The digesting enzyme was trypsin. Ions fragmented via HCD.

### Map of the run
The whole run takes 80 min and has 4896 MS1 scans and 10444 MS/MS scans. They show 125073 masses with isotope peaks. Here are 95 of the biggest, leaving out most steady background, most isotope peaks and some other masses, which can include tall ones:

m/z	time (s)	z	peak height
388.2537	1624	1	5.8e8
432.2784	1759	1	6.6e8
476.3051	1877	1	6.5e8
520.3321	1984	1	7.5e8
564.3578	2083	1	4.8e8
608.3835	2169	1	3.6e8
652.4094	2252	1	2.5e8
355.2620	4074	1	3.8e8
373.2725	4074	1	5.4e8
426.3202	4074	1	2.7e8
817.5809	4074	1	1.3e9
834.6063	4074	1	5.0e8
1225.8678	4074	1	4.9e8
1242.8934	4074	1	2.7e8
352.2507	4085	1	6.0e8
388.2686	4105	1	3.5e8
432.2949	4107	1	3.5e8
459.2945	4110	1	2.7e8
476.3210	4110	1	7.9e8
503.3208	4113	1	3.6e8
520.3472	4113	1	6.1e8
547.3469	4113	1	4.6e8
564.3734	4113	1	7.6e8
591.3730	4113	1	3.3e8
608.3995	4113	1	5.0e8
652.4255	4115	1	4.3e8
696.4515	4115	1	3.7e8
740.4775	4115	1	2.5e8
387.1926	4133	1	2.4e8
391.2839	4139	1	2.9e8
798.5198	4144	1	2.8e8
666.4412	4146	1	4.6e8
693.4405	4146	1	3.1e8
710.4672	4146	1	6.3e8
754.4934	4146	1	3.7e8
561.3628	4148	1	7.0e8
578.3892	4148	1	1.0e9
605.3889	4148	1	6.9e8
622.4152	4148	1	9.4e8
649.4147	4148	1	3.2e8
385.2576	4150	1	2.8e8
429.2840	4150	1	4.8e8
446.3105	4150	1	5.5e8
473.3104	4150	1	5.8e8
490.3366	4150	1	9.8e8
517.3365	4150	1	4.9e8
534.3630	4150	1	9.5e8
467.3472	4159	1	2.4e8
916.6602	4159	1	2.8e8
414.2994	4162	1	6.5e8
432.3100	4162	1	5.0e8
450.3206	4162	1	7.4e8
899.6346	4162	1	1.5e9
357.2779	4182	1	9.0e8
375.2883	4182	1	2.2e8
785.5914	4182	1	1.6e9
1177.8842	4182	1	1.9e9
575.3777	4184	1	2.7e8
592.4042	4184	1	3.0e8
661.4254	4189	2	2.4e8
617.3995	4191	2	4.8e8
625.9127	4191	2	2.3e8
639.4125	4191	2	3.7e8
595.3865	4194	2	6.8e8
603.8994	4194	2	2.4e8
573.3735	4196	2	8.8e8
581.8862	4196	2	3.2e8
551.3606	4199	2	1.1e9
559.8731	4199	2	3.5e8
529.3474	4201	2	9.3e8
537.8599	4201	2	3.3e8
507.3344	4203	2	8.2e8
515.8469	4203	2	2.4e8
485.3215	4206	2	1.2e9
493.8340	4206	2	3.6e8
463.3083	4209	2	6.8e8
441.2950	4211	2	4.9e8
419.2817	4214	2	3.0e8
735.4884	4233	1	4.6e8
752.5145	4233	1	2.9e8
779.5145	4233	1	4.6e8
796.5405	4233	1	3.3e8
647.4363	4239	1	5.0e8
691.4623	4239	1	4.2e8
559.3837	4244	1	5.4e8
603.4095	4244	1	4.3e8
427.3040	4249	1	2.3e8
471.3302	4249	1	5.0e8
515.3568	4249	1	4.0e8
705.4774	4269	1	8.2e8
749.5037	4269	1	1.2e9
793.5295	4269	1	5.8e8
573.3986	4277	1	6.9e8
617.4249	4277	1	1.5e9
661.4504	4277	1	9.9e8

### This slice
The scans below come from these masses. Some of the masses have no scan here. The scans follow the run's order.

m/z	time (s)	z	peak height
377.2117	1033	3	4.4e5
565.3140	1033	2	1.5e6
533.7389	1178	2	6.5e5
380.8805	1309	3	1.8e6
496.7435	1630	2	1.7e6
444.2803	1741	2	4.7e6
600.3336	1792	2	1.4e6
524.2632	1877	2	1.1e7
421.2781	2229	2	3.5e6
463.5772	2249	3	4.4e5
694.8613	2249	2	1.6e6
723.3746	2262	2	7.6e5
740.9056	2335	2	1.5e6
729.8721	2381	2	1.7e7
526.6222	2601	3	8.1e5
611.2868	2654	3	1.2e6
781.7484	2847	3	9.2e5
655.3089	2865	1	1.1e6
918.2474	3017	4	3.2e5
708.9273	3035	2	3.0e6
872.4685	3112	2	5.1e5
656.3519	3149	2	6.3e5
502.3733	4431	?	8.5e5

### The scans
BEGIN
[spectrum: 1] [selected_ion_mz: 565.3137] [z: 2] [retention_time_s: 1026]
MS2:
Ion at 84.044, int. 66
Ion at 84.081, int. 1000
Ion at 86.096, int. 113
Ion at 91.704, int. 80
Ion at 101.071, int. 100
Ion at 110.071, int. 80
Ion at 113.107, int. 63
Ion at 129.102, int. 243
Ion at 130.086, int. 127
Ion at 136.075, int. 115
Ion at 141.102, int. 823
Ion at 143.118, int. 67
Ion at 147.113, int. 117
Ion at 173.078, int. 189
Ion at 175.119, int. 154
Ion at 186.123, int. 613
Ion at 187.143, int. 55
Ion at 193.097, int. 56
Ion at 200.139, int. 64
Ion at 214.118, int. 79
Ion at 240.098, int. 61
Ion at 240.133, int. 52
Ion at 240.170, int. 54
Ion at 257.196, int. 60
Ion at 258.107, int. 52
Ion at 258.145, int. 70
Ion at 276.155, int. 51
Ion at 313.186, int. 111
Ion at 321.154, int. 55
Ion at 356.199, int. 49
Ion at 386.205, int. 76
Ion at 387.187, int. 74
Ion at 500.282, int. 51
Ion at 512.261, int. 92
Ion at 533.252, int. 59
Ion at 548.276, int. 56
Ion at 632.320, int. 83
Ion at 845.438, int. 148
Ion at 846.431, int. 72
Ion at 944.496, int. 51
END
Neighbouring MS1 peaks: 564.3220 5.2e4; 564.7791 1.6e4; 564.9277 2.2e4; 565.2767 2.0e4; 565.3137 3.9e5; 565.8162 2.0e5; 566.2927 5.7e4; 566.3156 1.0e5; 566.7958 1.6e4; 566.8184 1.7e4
Assignment: (cam)-KVNVVEQEK (very likely, 85%)
Annotation: imm K-NH3 at 84.081 | b(1) at 186.123 | y(1)-H2O at 129.102 | y(7) at 845.438 | y(1)-NH3 at 130.086 | y(1) at 147.113 | int VNV at 313.186 | imm Q at 101.071 | y(5) at 632.320 | y(3)-H2O at 386.205 | y(3)-NH3 at 387.187 | y(2)-H2O at 258.145 | imm E-H2O at 84.044 | a(2) at 257.196 | y(4) at 533.252 | y(8) at 944.496 | y(2) at 276.155

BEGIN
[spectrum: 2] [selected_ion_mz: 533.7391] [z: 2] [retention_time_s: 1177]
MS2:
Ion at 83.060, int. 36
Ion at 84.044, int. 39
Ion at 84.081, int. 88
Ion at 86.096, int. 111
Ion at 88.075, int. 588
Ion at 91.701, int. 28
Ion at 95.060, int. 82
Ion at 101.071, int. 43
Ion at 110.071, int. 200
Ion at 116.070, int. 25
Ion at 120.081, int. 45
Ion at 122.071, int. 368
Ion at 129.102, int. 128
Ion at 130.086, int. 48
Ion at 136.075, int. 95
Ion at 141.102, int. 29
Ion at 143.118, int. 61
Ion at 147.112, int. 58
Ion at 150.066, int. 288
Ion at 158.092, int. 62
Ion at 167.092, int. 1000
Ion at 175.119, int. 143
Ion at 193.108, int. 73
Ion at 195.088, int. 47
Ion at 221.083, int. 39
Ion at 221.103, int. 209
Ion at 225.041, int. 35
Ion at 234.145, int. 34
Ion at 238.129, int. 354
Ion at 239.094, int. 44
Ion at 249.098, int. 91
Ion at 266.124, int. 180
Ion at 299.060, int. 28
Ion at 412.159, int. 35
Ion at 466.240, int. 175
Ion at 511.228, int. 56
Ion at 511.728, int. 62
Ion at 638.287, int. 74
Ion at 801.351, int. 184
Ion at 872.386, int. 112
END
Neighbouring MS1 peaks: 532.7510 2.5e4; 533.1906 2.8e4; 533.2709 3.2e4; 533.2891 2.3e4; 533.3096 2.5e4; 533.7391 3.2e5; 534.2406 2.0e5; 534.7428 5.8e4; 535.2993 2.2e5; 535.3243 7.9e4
Assignment: (cam)-HAYGDQYR (likely, 70%); or H(cam)AYGDQYR (long shot, 20%)
These differ only in where the modification sits.
Annotation (best match): a(1) at 167.092 | a(2) at 238.129 | imm H at 110.071 | y(6) at 801.351 | b(2) at 266.124 | y(3) at 466.240 | y(1) at 175.119 | y(7) at 872.386 | imm Y at 136.075 | y(5) at 638.287 | y(1)-NH3 at 158.092 | b(1) at 195.088 | imm Q at 101.071 | imm Q-NH3 at 84.044

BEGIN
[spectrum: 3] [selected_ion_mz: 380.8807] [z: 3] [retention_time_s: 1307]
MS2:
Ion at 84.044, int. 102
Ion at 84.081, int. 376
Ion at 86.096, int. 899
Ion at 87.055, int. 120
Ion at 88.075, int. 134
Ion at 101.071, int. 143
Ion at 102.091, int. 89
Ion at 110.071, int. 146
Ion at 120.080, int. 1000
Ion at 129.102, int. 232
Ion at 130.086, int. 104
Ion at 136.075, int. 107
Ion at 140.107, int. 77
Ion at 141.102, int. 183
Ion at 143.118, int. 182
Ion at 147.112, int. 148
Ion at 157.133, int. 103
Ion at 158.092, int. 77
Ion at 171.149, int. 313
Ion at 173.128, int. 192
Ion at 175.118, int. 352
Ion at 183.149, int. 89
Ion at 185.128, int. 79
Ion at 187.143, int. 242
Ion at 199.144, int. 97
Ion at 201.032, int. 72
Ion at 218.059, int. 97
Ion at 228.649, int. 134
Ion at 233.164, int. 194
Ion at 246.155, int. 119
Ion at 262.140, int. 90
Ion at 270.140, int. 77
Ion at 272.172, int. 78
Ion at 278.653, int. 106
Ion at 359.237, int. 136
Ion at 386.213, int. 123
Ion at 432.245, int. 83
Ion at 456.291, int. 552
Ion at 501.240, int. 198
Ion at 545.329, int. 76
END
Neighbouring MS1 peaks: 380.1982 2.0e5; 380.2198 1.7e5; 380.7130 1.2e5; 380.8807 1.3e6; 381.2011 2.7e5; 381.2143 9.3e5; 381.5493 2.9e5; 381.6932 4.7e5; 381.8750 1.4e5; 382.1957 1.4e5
Assignment: KH(cam)NFTPLAR (toss-up, 45%)
Annotation: imm F at 120.080 | imm L/I at 86.096 | y(4) at 456.291 | imm K-NH3 at 84.081 | y(1) at 175.118 | imm H at 110.071 | y(3) at 359.237 | y(4)++ at 228.649 | imm N at 87.055 | y(2) at 246.155 | int LA-CO at 157.133 | int LA at 185.128 | y(1)-NH3 at 158.092

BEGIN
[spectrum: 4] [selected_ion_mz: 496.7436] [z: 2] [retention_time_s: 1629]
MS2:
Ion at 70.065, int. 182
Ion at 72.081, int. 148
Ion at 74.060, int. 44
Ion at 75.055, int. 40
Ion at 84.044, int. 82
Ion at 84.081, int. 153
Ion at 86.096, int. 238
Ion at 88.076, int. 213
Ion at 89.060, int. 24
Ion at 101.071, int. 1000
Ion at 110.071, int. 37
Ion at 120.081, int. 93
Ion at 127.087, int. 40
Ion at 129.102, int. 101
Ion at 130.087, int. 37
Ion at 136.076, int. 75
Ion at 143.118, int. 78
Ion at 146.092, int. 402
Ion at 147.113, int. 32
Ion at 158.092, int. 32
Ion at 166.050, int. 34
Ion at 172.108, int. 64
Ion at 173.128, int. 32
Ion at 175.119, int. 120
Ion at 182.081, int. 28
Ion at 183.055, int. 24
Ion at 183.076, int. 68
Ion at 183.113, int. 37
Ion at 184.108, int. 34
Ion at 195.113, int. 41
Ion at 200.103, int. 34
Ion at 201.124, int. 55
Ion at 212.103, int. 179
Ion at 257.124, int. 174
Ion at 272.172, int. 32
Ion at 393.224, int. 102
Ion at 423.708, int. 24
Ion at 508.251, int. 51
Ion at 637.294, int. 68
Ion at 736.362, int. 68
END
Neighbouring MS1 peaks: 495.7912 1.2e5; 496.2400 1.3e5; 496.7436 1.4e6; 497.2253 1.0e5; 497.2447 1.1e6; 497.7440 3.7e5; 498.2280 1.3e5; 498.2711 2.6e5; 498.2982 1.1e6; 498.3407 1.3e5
Assignment: (cam)-AQVEDAFR (likely, 75%)
Annotation: a(1) at 101.071 | b(2) at 257.124 | imm V at 72.081 | y(1) at 175.119 | y(3) at 393.224 | imm F at 120.081 | imm E-H2O at 84.044 | y(5) at 637.294 | y(6) at 736.362 | y(4) at 508.251 | y(1)-NH3 at 158.092 | y(7)-H2O++ at 423.708

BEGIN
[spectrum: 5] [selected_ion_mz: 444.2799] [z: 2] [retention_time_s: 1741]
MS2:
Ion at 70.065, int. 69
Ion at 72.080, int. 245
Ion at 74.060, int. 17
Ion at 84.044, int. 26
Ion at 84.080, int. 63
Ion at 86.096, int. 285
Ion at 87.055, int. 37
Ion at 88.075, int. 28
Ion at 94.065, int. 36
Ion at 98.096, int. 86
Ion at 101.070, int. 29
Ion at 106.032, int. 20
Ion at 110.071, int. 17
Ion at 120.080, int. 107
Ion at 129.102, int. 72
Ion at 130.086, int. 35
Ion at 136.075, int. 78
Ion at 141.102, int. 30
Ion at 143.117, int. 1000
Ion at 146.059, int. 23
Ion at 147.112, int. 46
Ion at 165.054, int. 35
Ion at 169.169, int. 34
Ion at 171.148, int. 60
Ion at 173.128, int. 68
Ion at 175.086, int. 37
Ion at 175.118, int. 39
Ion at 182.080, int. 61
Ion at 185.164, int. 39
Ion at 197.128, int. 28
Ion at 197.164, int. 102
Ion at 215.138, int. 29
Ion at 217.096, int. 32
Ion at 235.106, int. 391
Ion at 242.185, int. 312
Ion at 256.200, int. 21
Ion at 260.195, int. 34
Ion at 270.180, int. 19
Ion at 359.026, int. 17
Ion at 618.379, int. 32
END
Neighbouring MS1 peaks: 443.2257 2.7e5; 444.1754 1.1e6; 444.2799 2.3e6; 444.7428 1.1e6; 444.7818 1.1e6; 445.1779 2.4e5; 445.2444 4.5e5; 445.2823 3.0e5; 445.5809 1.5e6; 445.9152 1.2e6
Assignment: no peptide assigned

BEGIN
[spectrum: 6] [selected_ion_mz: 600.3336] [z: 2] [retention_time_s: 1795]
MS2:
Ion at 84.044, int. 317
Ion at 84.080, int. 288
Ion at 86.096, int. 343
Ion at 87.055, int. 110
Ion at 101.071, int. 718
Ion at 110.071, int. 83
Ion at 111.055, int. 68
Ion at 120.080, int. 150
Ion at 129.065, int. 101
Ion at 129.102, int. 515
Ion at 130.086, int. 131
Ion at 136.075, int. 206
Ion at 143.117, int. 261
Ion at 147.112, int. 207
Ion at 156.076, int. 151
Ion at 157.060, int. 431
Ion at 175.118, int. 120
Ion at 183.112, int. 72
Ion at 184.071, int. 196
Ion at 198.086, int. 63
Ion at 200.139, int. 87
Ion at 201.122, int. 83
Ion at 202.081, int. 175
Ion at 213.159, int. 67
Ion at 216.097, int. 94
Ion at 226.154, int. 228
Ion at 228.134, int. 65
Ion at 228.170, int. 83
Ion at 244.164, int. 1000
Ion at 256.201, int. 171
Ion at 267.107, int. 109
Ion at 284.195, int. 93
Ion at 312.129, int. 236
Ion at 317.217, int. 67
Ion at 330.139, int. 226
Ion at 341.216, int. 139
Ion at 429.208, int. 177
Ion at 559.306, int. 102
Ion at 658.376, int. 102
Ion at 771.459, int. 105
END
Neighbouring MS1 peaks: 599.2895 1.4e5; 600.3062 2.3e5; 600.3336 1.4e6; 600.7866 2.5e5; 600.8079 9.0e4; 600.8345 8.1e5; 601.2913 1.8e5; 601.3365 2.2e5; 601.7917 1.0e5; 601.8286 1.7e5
Assignment: (cam)-GSQVLVTVDPK (likely, 75%)
Annotation: y(2) at 244.164 | imm Q at 101.071 | y(1)-H2O at 129.102 | imm L/I at 86.096 | imm Q-NH3 at 84.044 | imm K-NH3 at 84.080 | b(3)-H2O at 312.129 | y(2)-H2O at 226.154 | b(3) at 330.139 | y(1) at 147.112 | b(2)-H2O at 184.071 | b(4) at 429.208 | b(2) at 202.081 | int QVL at 341.216 | y(1)-NH3 at 130.086 | a(1) at 87.055 | y(7) at 771.459 | y(5) at 559.306 | y(6) at 658.376

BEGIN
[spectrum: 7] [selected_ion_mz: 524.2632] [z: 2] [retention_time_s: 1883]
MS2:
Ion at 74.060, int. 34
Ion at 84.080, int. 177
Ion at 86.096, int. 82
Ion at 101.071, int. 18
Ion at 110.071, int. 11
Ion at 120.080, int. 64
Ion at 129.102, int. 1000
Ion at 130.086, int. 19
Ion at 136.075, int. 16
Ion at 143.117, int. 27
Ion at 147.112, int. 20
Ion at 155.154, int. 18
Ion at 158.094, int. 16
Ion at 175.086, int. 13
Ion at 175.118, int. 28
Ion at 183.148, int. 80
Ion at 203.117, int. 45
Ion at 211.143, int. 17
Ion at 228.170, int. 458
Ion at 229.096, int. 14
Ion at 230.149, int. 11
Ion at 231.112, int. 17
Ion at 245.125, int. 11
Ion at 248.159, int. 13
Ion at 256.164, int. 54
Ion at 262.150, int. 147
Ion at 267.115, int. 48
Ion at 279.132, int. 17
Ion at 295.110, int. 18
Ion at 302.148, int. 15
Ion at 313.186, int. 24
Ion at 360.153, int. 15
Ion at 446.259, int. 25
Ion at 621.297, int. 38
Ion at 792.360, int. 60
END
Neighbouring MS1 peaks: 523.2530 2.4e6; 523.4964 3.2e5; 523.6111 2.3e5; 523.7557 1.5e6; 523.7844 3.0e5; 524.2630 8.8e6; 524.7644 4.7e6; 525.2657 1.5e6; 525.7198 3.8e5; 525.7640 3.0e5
Assignment: (cam)-VVGNPFDSR (toss-up, 60%)
Annotation: a(1) at 129.102 | a(2) at 228.170 | y(2) at 262.150 | imm F at 120.080 | y(7) at 792.360 | b(2) at 256.164 | y(5) at 621.297 | y(1) at 175.118 | b(3) at 313.186 | y(1)-NH3 at 158.094 | y(5)-H2O++ at 302.148 | y(3)-NH3 at 360.153 | y(2)-NH3 at 245.125

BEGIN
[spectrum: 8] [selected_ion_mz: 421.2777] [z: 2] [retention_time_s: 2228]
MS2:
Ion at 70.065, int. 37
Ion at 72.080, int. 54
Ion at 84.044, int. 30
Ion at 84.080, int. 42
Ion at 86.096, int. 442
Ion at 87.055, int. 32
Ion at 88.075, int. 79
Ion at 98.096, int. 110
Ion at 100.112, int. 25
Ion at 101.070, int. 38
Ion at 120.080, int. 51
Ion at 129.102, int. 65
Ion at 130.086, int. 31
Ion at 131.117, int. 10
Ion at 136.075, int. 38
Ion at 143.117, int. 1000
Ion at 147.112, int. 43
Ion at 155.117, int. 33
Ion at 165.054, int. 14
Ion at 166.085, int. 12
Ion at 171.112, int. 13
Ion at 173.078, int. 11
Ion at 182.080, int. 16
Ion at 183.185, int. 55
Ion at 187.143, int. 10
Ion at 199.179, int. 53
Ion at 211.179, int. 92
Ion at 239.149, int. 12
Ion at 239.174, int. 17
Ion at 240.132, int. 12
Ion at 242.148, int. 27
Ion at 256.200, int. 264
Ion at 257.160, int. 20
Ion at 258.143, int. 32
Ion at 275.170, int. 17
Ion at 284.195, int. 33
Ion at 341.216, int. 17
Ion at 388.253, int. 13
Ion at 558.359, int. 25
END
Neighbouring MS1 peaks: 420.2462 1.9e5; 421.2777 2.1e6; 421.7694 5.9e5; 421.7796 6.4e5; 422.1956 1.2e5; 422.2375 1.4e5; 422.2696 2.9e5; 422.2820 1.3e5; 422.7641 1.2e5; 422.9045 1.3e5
Assignment: (cam)-LLGLLQK (likely, 70%)
Annotation: a(1) at 143.117 | imm L/I at 86.096 | a(2) at 256.200 | y(1)-H2O at 129.102 | y(1) at 147.112 | imm K-NH3 at 84.080 | imm Q at 101.070 | b(2) at 284.195 | y(2)-NH3 at 258.143 | y(1)-NH3 at 130.086 | imm Q-NH3 at 84.044 | int LQ at 242.148 | y(5) at 558.359 | y(2)-H2O at 257.160 | b(3) at 341.216 | y(2) at 275.170 | y(3) at 388.253 | b(1) at 171.112

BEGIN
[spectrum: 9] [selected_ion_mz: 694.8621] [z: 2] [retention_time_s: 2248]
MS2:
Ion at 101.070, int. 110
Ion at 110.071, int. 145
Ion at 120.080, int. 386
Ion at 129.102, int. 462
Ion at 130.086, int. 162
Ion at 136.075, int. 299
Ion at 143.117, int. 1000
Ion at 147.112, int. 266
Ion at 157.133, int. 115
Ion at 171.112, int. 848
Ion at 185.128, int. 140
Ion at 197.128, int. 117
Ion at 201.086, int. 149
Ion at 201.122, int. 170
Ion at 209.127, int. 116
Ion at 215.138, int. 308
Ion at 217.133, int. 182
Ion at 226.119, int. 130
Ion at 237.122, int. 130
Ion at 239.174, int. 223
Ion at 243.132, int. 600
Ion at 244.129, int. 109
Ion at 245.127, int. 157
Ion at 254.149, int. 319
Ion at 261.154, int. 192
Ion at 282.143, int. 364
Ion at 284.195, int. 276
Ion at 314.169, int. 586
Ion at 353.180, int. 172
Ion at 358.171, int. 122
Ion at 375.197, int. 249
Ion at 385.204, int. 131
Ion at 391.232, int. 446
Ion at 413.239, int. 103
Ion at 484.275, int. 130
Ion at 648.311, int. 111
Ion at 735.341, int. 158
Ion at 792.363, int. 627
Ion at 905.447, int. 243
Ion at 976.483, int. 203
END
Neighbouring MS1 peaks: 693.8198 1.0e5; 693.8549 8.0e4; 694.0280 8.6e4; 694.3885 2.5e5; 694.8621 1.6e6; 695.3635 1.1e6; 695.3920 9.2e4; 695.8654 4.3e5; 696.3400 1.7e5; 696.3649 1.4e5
Assignment: AVLEALGSC(cam)LNNK (near certain, 99%)
Annotation: a(2) at 143.117 | b(2) at 171.112 | y(7) at 792.363 | int LE at 243.132 | int LEA at 314.169 | y(1)-H2O at 129.102 | int LE-CO at 215.138 | b(3) at 284.195 | y(1) at 147.112 | y(3) at 375.197 | y(8) at 905.447 | y(9) at 976.483 | y(2) at 261.154 | y(1)-NH3 at 130.086 | y(6) at 735.341 | int EA at 201.086 | int AL at 185.128 | b(5) at 484.275 | y(3)-NH3 at 358.171 | int AL-CO at 157.133 | y(5) at 648.311 | y(2)-NH3 at 244.129 | b(4) at 413.239

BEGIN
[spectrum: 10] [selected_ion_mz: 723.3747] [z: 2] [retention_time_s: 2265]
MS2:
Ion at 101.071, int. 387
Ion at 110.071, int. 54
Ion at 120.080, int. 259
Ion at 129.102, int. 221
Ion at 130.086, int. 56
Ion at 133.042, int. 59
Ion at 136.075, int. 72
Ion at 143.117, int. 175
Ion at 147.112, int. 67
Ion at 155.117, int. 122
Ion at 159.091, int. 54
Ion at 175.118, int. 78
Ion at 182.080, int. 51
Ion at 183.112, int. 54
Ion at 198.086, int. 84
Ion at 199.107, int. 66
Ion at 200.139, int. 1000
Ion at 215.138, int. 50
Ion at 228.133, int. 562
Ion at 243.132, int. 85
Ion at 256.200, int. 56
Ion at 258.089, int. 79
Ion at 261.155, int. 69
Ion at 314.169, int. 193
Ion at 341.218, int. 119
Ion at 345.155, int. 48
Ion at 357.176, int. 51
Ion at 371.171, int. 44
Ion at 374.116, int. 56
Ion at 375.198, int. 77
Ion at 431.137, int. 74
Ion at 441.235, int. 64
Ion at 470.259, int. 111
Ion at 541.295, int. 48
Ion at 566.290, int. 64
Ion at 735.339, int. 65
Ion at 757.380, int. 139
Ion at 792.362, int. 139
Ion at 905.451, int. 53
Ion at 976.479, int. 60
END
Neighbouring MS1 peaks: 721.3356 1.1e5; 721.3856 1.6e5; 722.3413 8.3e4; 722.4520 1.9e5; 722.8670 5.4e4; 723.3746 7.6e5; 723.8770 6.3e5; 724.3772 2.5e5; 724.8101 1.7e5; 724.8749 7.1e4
Compared with scan 9, this peptide measures about 57.03 Da heavier. Recurring here: that scan's y(1), y(2), y(3), y(6), y(7), y(8) and y(9). Moved by the same mass: that scan's b(2) to 228.133, b(3) to 341.218, b(4) to 470.259, b(5) to 541.295.
Assignment: (cam)-AVLEALGSC(cam)LNNK (likely, 70%)
Annotation: a(2) at 200.139 | b(2) at 228.133 | a(1) at 101.071 | y(1)-H2O at 129.102 | int LEA at 314.169 | y(7) at 792.362 | b(3) at 341.218 | b(4) at 470.259 | int LE at 243.132 | y(3) at 375.198 | y(2) at 261.155 | y(1) at 147.112 | y(6) at 735.339 | y(9) at 976.479 | imm C(cam) at 133.042 | y(1)-NH3 at 130.086 | y(8) at 905.451 | int LE-CO at 215.138 | b(5) at 541.295

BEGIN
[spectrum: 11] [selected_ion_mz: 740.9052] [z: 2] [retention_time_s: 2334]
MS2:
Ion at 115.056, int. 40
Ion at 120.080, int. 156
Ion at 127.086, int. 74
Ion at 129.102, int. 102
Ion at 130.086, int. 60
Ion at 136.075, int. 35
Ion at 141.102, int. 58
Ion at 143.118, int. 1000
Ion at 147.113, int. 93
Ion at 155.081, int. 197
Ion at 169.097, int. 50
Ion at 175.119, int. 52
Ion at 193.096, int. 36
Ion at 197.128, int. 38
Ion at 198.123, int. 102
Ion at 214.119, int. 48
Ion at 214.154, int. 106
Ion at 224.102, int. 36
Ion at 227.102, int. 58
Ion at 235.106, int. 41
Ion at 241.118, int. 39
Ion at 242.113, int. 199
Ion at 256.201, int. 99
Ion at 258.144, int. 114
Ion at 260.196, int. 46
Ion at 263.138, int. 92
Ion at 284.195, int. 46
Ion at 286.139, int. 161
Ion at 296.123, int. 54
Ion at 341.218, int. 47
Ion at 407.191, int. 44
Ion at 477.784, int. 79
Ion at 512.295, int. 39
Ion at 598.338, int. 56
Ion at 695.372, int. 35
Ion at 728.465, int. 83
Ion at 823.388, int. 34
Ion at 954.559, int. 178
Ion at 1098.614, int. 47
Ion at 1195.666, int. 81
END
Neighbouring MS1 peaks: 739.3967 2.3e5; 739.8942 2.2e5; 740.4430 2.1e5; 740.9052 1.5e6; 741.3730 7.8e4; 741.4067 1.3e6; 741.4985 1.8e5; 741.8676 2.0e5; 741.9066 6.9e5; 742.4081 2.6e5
Assignment: (cam)-LDPGSPELQQVLK (likely, 70%)
Annotation: a(1) at 143.118 | int PGS at 242.113 | int PG at 155.081 | y(8) at 954.559 | b(2) at 286.139 | a(2) at 258.144 | y(1)-H2O at 129.102 | y(1) at 147.113 | y(6) at 728.465 | y(11) at 1195.666 | y(8)++ at 477.784 | int PG-CO at 127.086 | y(1)-NH3 at 130.086 | int PE at 227.102 | y(11)++ at 598.338 | y(10) at 1098.614 | int QVL at 341.218 | y(2) at 260.196 | y(9)-H2O++ at 512.295 | int PGS-H2O at 224.102 | int PELQQV at 695.372

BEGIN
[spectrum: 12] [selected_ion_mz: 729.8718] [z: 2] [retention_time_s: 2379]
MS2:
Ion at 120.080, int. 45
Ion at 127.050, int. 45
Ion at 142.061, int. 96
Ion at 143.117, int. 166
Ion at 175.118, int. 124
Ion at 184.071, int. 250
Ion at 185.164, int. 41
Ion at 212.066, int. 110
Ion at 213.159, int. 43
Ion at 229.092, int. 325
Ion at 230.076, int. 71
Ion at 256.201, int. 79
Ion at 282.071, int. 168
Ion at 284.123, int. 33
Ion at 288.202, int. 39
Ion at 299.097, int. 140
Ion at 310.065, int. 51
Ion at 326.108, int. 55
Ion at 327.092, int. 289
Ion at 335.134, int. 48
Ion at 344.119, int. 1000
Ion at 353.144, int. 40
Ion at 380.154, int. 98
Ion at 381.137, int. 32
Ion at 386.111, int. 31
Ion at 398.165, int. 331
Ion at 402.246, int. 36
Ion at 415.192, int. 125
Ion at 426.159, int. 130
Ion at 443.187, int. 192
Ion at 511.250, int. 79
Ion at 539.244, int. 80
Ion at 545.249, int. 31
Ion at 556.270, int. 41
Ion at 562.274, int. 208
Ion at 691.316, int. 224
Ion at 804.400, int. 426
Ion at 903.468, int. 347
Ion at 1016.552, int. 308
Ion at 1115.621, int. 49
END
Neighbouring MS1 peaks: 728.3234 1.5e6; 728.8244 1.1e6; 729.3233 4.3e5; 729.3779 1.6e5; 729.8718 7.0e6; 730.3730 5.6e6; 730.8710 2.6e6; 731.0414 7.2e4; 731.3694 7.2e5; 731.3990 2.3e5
Assignment: (cam)-GNDVLVIEC(cam)NLR (toss-up, 55%)
Annotation: b(3) at 344.119 | y(6) at 804.400 | y(7) at 903.468 | b(2) at 229.092 | y(8) at 1016.552 | b(3)-NH3 at 327.092 | y(5) at 691.316 | y(4) at 562.274 | b(4) at 443.187 | b(4)-NH3 at 426.159 | a(4) at 415.192 | y(1) at 175.118 | b(2)-NH3 at 212.066 | b(5)-NH3 at 539.244 | int ND at 230.076 | b(3)-H2O at 326.108 | y(9) at 1115.621 | int VL at 213.159 | b(5) at 556.270 | int VL-CO at 185.164 | y(2) at 288.202 | y(3) at 402.246 | y(4)-NH3 at 545.249

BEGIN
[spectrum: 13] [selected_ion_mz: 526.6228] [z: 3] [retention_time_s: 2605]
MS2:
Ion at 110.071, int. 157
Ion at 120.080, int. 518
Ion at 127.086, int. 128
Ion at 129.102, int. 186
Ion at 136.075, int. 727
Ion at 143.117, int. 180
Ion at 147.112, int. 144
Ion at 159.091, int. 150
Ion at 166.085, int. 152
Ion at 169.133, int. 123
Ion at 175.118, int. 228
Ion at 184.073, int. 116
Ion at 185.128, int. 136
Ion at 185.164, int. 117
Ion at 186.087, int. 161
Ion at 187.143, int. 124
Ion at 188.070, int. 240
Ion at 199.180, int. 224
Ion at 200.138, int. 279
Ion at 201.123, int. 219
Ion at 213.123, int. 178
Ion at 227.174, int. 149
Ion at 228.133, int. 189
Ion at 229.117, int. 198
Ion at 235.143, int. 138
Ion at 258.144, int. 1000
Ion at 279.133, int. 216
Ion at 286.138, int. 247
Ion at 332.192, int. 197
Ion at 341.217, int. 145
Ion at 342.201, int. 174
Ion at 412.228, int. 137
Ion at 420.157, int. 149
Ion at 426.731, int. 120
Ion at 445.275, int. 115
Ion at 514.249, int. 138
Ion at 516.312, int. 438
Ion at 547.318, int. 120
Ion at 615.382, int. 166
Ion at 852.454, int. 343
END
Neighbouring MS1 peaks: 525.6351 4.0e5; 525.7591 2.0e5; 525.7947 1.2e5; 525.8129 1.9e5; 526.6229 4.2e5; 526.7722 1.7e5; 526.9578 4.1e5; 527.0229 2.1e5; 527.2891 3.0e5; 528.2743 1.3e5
Assignment: (cam)-DILDIVPTEIHQK (long shot, 25%); or DILD(cam)IVPTEIHQK (long shot, 10%)
These differ only in where the modification sits.
Annotation (best match): a(2) at 258.144 | y(7) at 852.454 | b(2) at 286.138 | y(1)-H2O at 129.102 | int ILD at 342.201 | imm H at 110.071 | y(1) at 147.112 | b(4) at 514.249 | y(3) at 412.228 | y(7)++ at 426.731

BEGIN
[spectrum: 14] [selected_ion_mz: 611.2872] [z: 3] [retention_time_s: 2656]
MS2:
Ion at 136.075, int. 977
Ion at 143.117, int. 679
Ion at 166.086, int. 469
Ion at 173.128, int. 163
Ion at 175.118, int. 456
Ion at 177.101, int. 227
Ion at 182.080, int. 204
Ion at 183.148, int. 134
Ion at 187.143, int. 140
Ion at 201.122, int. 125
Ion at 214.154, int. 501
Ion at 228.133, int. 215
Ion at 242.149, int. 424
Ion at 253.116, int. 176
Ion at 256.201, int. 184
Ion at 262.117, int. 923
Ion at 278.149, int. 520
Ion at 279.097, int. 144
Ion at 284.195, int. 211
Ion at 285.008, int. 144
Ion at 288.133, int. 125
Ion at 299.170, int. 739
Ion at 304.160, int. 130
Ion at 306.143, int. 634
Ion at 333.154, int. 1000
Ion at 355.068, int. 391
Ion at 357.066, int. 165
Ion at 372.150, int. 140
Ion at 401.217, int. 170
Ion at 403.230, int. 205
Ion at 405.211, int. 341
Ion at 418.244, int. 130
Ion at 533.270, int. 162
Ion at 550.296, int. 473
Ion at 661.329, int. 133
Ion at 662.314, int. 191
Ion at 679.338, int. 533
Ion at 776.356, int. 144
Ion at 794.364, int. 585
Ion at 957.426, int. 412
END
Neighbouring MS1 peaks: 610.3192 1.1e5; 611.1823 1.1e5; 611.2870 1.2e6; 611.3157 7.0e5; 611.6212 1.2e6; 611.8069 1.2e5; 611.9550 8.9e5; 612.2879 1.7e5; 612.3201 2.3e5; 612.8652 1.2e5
Assignment: (cam)-TFVQENVYDEFVER (likely, 70%)
Annotation: imm Y at 136.075 | b(2) at 306.143 | y(6) at 794.364 | y(5) at 679.338 | a(2) at 278.149 | y(4) at 550.296 | y(1) at 175.118 | y(7) at 957.426 | b(3) at 405.211 | int VQ at 228.133 | y(3) at 403.230 | b(5) at 662.314 | b(4) at 533.270 | b(6) at 776.356 | int YD at 279.097 | int QEN at 372.150 | y(5)-H2O at 661.329 | y(2) at 304.160 | b(2)-H2O at 288.133

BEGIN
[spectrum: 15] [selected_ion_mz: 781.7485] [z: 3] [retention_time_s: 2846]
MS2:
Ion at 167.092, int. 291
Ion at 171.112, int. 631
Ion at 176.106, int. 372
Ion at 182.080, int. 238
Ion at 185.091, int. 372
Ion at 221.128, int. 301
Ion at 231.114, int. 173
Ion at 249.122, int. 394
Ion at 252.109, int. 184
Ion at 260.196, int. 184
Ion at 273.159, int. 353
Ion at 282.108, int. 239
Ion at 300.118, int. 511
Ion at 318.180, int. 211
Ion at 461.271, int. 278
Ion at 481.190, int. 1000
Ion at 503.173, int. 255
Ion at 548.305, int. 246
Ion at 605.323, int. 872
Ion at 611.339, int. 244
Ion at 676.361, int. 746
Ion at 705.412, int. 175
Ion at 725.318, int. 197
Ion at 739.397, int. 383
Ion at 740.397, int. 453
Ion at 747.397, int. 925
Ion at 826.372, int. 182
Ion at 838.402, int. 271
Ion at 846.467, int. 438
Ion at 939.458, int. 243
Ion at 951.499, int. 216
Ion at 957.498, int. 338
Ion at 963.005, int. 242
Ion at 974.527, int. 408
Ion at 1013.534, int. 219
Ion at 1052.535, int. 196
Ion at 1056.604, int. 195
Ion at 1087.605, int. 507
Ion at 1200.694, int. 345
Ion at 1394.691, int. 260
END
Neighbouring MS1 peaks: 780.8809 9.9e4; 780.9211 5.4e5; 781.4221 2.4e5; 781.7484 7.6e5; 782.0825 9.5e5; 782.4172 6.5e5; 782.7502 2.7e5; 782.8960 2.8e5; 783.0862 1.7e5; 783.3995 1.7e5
Assignment: VAFTGSTEVGH(cam)LIQVAAGSSNLK (toss-up, 60%); or VAFTGSTE(cam)VGHLIQVAAGSSNLK (long shot, 5%)
These differ only in where the modification sits.
Annotation (best match): y(8) at 747.397 | y(6) at 605.323 | y(7) at 676.361 | b(2) at 171.112 | y(11) at 1087.605 | y(9) at 846.467 | y(10) at 974.527 | int FT at 249.122 | y(12) at 1200.694 | y(10)-NH3 at 957.498 | int FT-CO at 221.128 | y(4) at 461.271 | y(5) at 548.305 | y(19)++ at 963.005 | y(20)++ at 1013.534 | b(3) at 318.180 | int GH(cam) at 252.109 | y(2) at 260.196 | int FT-H2O at 231.114

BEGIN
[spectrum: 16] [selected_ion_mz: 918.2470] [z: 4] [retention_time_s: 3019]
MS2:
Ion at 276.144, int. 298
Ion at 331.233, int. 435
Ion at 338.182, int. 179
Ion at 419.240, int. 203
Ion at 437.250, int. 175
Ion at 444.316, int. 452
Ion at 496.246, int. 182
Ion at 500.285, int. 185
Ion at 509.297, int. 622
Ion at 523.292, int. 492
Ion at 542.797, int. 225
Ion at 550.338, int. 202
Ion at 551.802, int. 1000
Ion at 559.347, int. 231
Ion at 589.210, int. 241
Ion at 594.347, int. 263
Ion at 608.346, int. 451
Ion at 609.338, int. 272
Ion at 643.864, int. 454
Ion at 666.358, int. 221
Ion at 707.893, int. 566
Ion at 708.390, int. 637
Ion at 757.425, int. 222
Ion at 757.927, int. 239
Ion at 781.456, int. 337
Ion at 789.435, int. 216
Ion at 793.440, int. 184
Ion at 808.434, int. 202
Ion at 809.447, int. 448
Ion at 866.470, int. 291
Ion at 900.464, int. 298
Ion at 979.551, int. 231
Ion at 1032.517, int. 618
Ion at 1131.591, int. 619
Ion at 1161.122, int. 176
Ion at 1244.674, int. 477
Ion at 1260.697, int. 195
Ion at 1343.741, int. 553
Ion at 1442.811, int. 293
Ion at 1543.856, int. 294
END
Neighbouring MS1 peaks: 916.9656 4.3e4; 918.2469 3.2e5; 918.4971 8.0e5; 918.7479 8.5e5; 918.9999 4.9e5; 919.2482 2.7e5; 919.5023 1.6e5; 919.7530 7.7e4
Assignment: unidentified

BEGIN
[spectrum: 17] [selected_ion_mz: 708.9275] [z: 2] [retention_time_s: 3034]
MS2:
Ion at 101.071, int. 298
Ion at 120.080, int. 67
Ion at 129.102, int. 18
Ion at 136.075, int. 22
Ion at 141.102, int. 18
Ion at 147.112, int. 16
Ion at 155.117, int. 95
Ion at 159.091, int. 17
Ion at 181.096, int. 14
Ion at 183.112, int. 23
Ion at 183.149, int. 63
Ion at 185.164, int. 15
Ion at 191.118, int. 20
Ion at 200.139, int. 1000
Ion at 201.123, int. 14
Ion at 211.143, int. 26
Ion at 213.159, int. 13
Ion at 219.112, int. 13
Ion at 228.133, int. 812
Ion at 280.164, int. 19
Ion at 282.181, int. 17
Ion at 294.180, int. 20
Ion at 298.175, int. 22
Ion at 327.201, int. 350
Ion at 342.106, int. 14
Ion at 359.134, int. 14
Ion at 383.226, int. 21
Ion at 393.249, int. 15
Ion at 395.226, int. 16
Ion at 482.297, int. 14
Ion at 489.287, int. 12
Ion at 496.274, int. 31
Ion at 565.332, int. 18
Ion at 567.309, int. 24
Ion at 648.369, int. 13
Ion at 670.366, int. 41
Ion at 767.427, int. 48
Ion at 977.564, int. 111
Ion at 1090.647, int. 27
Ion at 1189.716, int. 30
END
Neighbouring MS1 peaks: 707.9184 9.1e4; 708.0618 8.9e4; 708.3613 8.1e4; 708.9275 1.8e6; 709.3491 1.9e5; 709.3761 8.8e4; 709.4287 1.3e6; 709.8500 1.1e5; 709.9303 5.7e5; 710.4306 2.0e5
Assignment: (cam)-AVVLPISLATTFK (likely, 70%)
Annotation: a(2) at 200.139 | b(2) at 228.133 | b(3) at 327.201 | a(1) at 101.071 | y(9) at 977.564 | imm F at 120.080 | int LP-CO at 183.149 | y(7) at 767.427 | y(4) at 496.274 | y(11) at 1189.716 | y(10) at 1090.647 | int LP at 211.143 | y(5) at 567.309 | int IS-H2O at 183.112 | int PIS at 298.175 | y(2) at 294.180 | int PIS-H2O at 280.164 | y(1)-H2O at 129.102 | y(1) at 147.112 | y(3) at 395.226 | int VL-CO at 185.164 | int PISLA at 482.297 | int IS at 201.123 | int VL at 213.159 | y(9)++ at 489.287

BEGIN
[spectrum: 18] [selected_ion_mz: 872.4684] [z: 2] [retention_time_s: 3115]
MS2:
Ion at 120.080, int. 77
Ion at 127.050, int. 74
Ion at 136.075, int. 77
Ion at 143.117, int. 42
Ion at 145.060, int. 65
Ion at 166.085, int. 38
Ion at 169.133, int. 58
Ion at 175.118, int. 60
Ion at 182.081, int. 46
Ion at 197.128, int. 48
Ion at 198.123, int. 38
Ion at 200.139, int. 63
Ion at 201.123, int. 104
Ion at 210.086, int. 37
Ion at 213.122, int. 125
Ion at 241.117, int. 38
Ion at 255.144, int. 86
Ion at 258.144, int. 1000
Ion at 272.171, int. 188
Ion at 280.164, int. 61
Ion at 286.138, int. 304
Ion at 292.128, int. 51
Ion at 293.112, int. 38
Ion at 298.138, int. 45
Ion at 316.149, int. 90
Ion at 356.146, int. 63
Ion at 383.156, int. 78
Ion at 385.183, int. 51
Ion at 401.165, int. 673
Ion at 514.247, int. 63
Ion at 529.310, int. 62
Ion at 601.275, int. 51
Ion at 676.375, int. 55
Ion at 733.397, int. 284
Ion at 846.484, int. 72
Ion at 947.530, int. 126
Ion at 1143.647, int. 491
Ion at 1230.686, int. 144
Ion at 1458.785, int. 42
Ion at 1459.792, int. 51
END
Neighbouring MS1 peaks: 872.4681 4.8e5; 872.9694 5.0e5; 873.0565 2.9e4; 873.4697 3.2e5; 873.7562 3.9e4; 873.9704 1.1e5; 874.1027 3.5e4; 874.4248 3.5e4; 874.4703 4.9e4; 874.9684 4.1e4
Assignment: (cam)-DIDLSPVTIGFGSIPR (likely, 70%)
Annotation: a(2) at 258.144 | b(3) at 401.165 | y(11) at 1143.647 | b(2) at 286.138 | y(7) at 733.397 | y(2) at 272.171 | y(12) at 1230.686 | y(9) at 947.530 | int LS at 201.123 | int DLS at 316.149 | y(2)-NH3 at 255.144 | b(3)-H2O at 383.156 | imm F at 120.080 | y(8) at 846.484 | a(1) at 145.060 | b(4) at 514.247 | y(5) at 529.310 | y(1) at 175.118 | int PV-CO at 169.133 | y(6) at 676.375 | int FGS at 292.128 | b(5) at 601.275 | y(14) isotope at 1459.792 | int PV at 197.128 | int DLS-H2O at 298.138 | y(14) at 1458.785

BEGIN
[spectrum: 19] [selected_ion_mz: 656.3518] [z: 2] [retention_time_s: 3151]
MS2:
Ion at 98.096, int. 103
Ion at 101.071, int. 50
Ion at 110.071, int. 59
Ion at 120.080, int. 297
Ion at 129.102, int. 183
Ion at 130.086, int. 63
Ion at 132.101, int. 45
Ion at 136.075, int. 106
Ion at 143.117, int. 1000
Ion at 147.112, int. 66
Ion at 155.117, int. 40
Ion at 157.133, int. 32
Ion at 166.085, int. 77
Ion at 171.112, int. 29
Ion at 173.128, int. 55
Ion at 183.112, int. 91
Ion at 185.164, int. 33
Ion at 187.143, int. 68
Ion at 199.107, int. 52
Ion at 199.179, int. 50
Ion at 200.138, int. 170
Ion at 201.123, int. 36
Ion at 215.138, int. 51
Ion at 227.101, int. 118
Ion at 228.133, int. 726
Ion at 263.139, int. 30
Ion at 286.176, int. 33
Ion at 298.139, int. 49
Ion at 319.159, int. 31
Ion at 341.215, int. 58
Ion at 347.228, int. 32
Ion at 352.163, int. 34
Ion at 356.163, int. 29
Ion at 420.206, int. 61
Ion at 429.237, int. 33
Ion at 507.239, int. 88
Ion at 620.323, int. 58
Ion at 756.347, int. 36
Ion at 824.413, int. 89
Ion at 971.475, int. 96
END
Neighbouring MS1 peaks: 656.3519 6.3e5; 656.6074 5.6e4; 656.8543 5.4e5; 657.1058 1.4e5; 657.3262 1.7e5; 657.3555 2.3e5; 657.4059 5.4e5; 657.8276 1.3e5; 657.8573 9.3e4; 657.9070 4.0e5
Assignment: (cam)-LGIFGFLSTGDK (very likely, 90%)
Annotation: a(1) at 143.117 | b(2) at 228.133 | imm F at 120.080 | y(1)-H2O at 129.102 | a(2) at 200.138 | y(9) at 971.475 | int LS-H2O at 183.112 | y(8) at 824.413 | y(5) at 507.239 | y(1) at 147.112 | y(1)-NH3 at 130.086 | y(4) at 420.206 | b(3) at 341.215 | y(6) at 620.323 | int LS-CO at 173.128 | int LS at 201.123 | int FGF at 352.163 | y(3) at 319.159 | b(1) at 171.112

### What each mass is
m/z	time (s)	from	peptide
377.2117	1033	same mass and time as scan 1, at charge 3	(cam)-KVNVVEQEK
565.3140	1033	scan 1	(cam)-KVNVVEQEK
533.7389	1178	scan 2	(cam)-HAYGDQYR (site uncertain)
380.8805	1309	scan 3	KH(cam)NFTPLAR (only a guess)
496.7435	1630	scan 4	(cam)-AQVEDAFR (uncertain)
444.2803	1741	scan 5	unassigned
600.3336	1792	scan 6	(cam)-GSQVLVTVDPK (uncertain)
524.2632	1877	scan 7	(cam)-VVGNPFDSR (uncertain)
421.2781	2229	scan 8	(cam)-LLGLLQK (uncertain)
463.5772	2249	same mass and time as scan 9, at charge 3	AVLEALGSC(cam)LNNK
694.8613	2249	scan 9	AVLEALGSC(cam)LNNK
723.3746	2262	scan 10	(cam)-AVLEALGSC(cam)LNNK (uncertain)
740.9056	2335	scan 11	(cam)-LDPGSPELQQVLK (uncertain)
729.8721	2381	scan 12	(cam)-GNDVLVIEC(cam)NLR (uncertain)
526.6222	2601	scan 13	(cam)-DILDIVPTEIHQK (only a guess)
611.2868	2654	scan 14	(cam)-TFVQENVYDEFVER (uncertain)
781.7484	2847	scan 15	VAFTGSTEVGH(cam)LIQVAAGSSNLK (uncertain)
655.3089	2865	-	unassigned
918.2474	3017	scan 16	unassigned
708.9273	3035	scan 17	(cam)-AVVLPISLATTFK (uncertain)
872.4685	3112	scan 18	(cam)-DIDLSPVTIGFGSIPR (uncertain)
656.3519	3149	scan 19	(cam)-LGIFGFLSTGDK
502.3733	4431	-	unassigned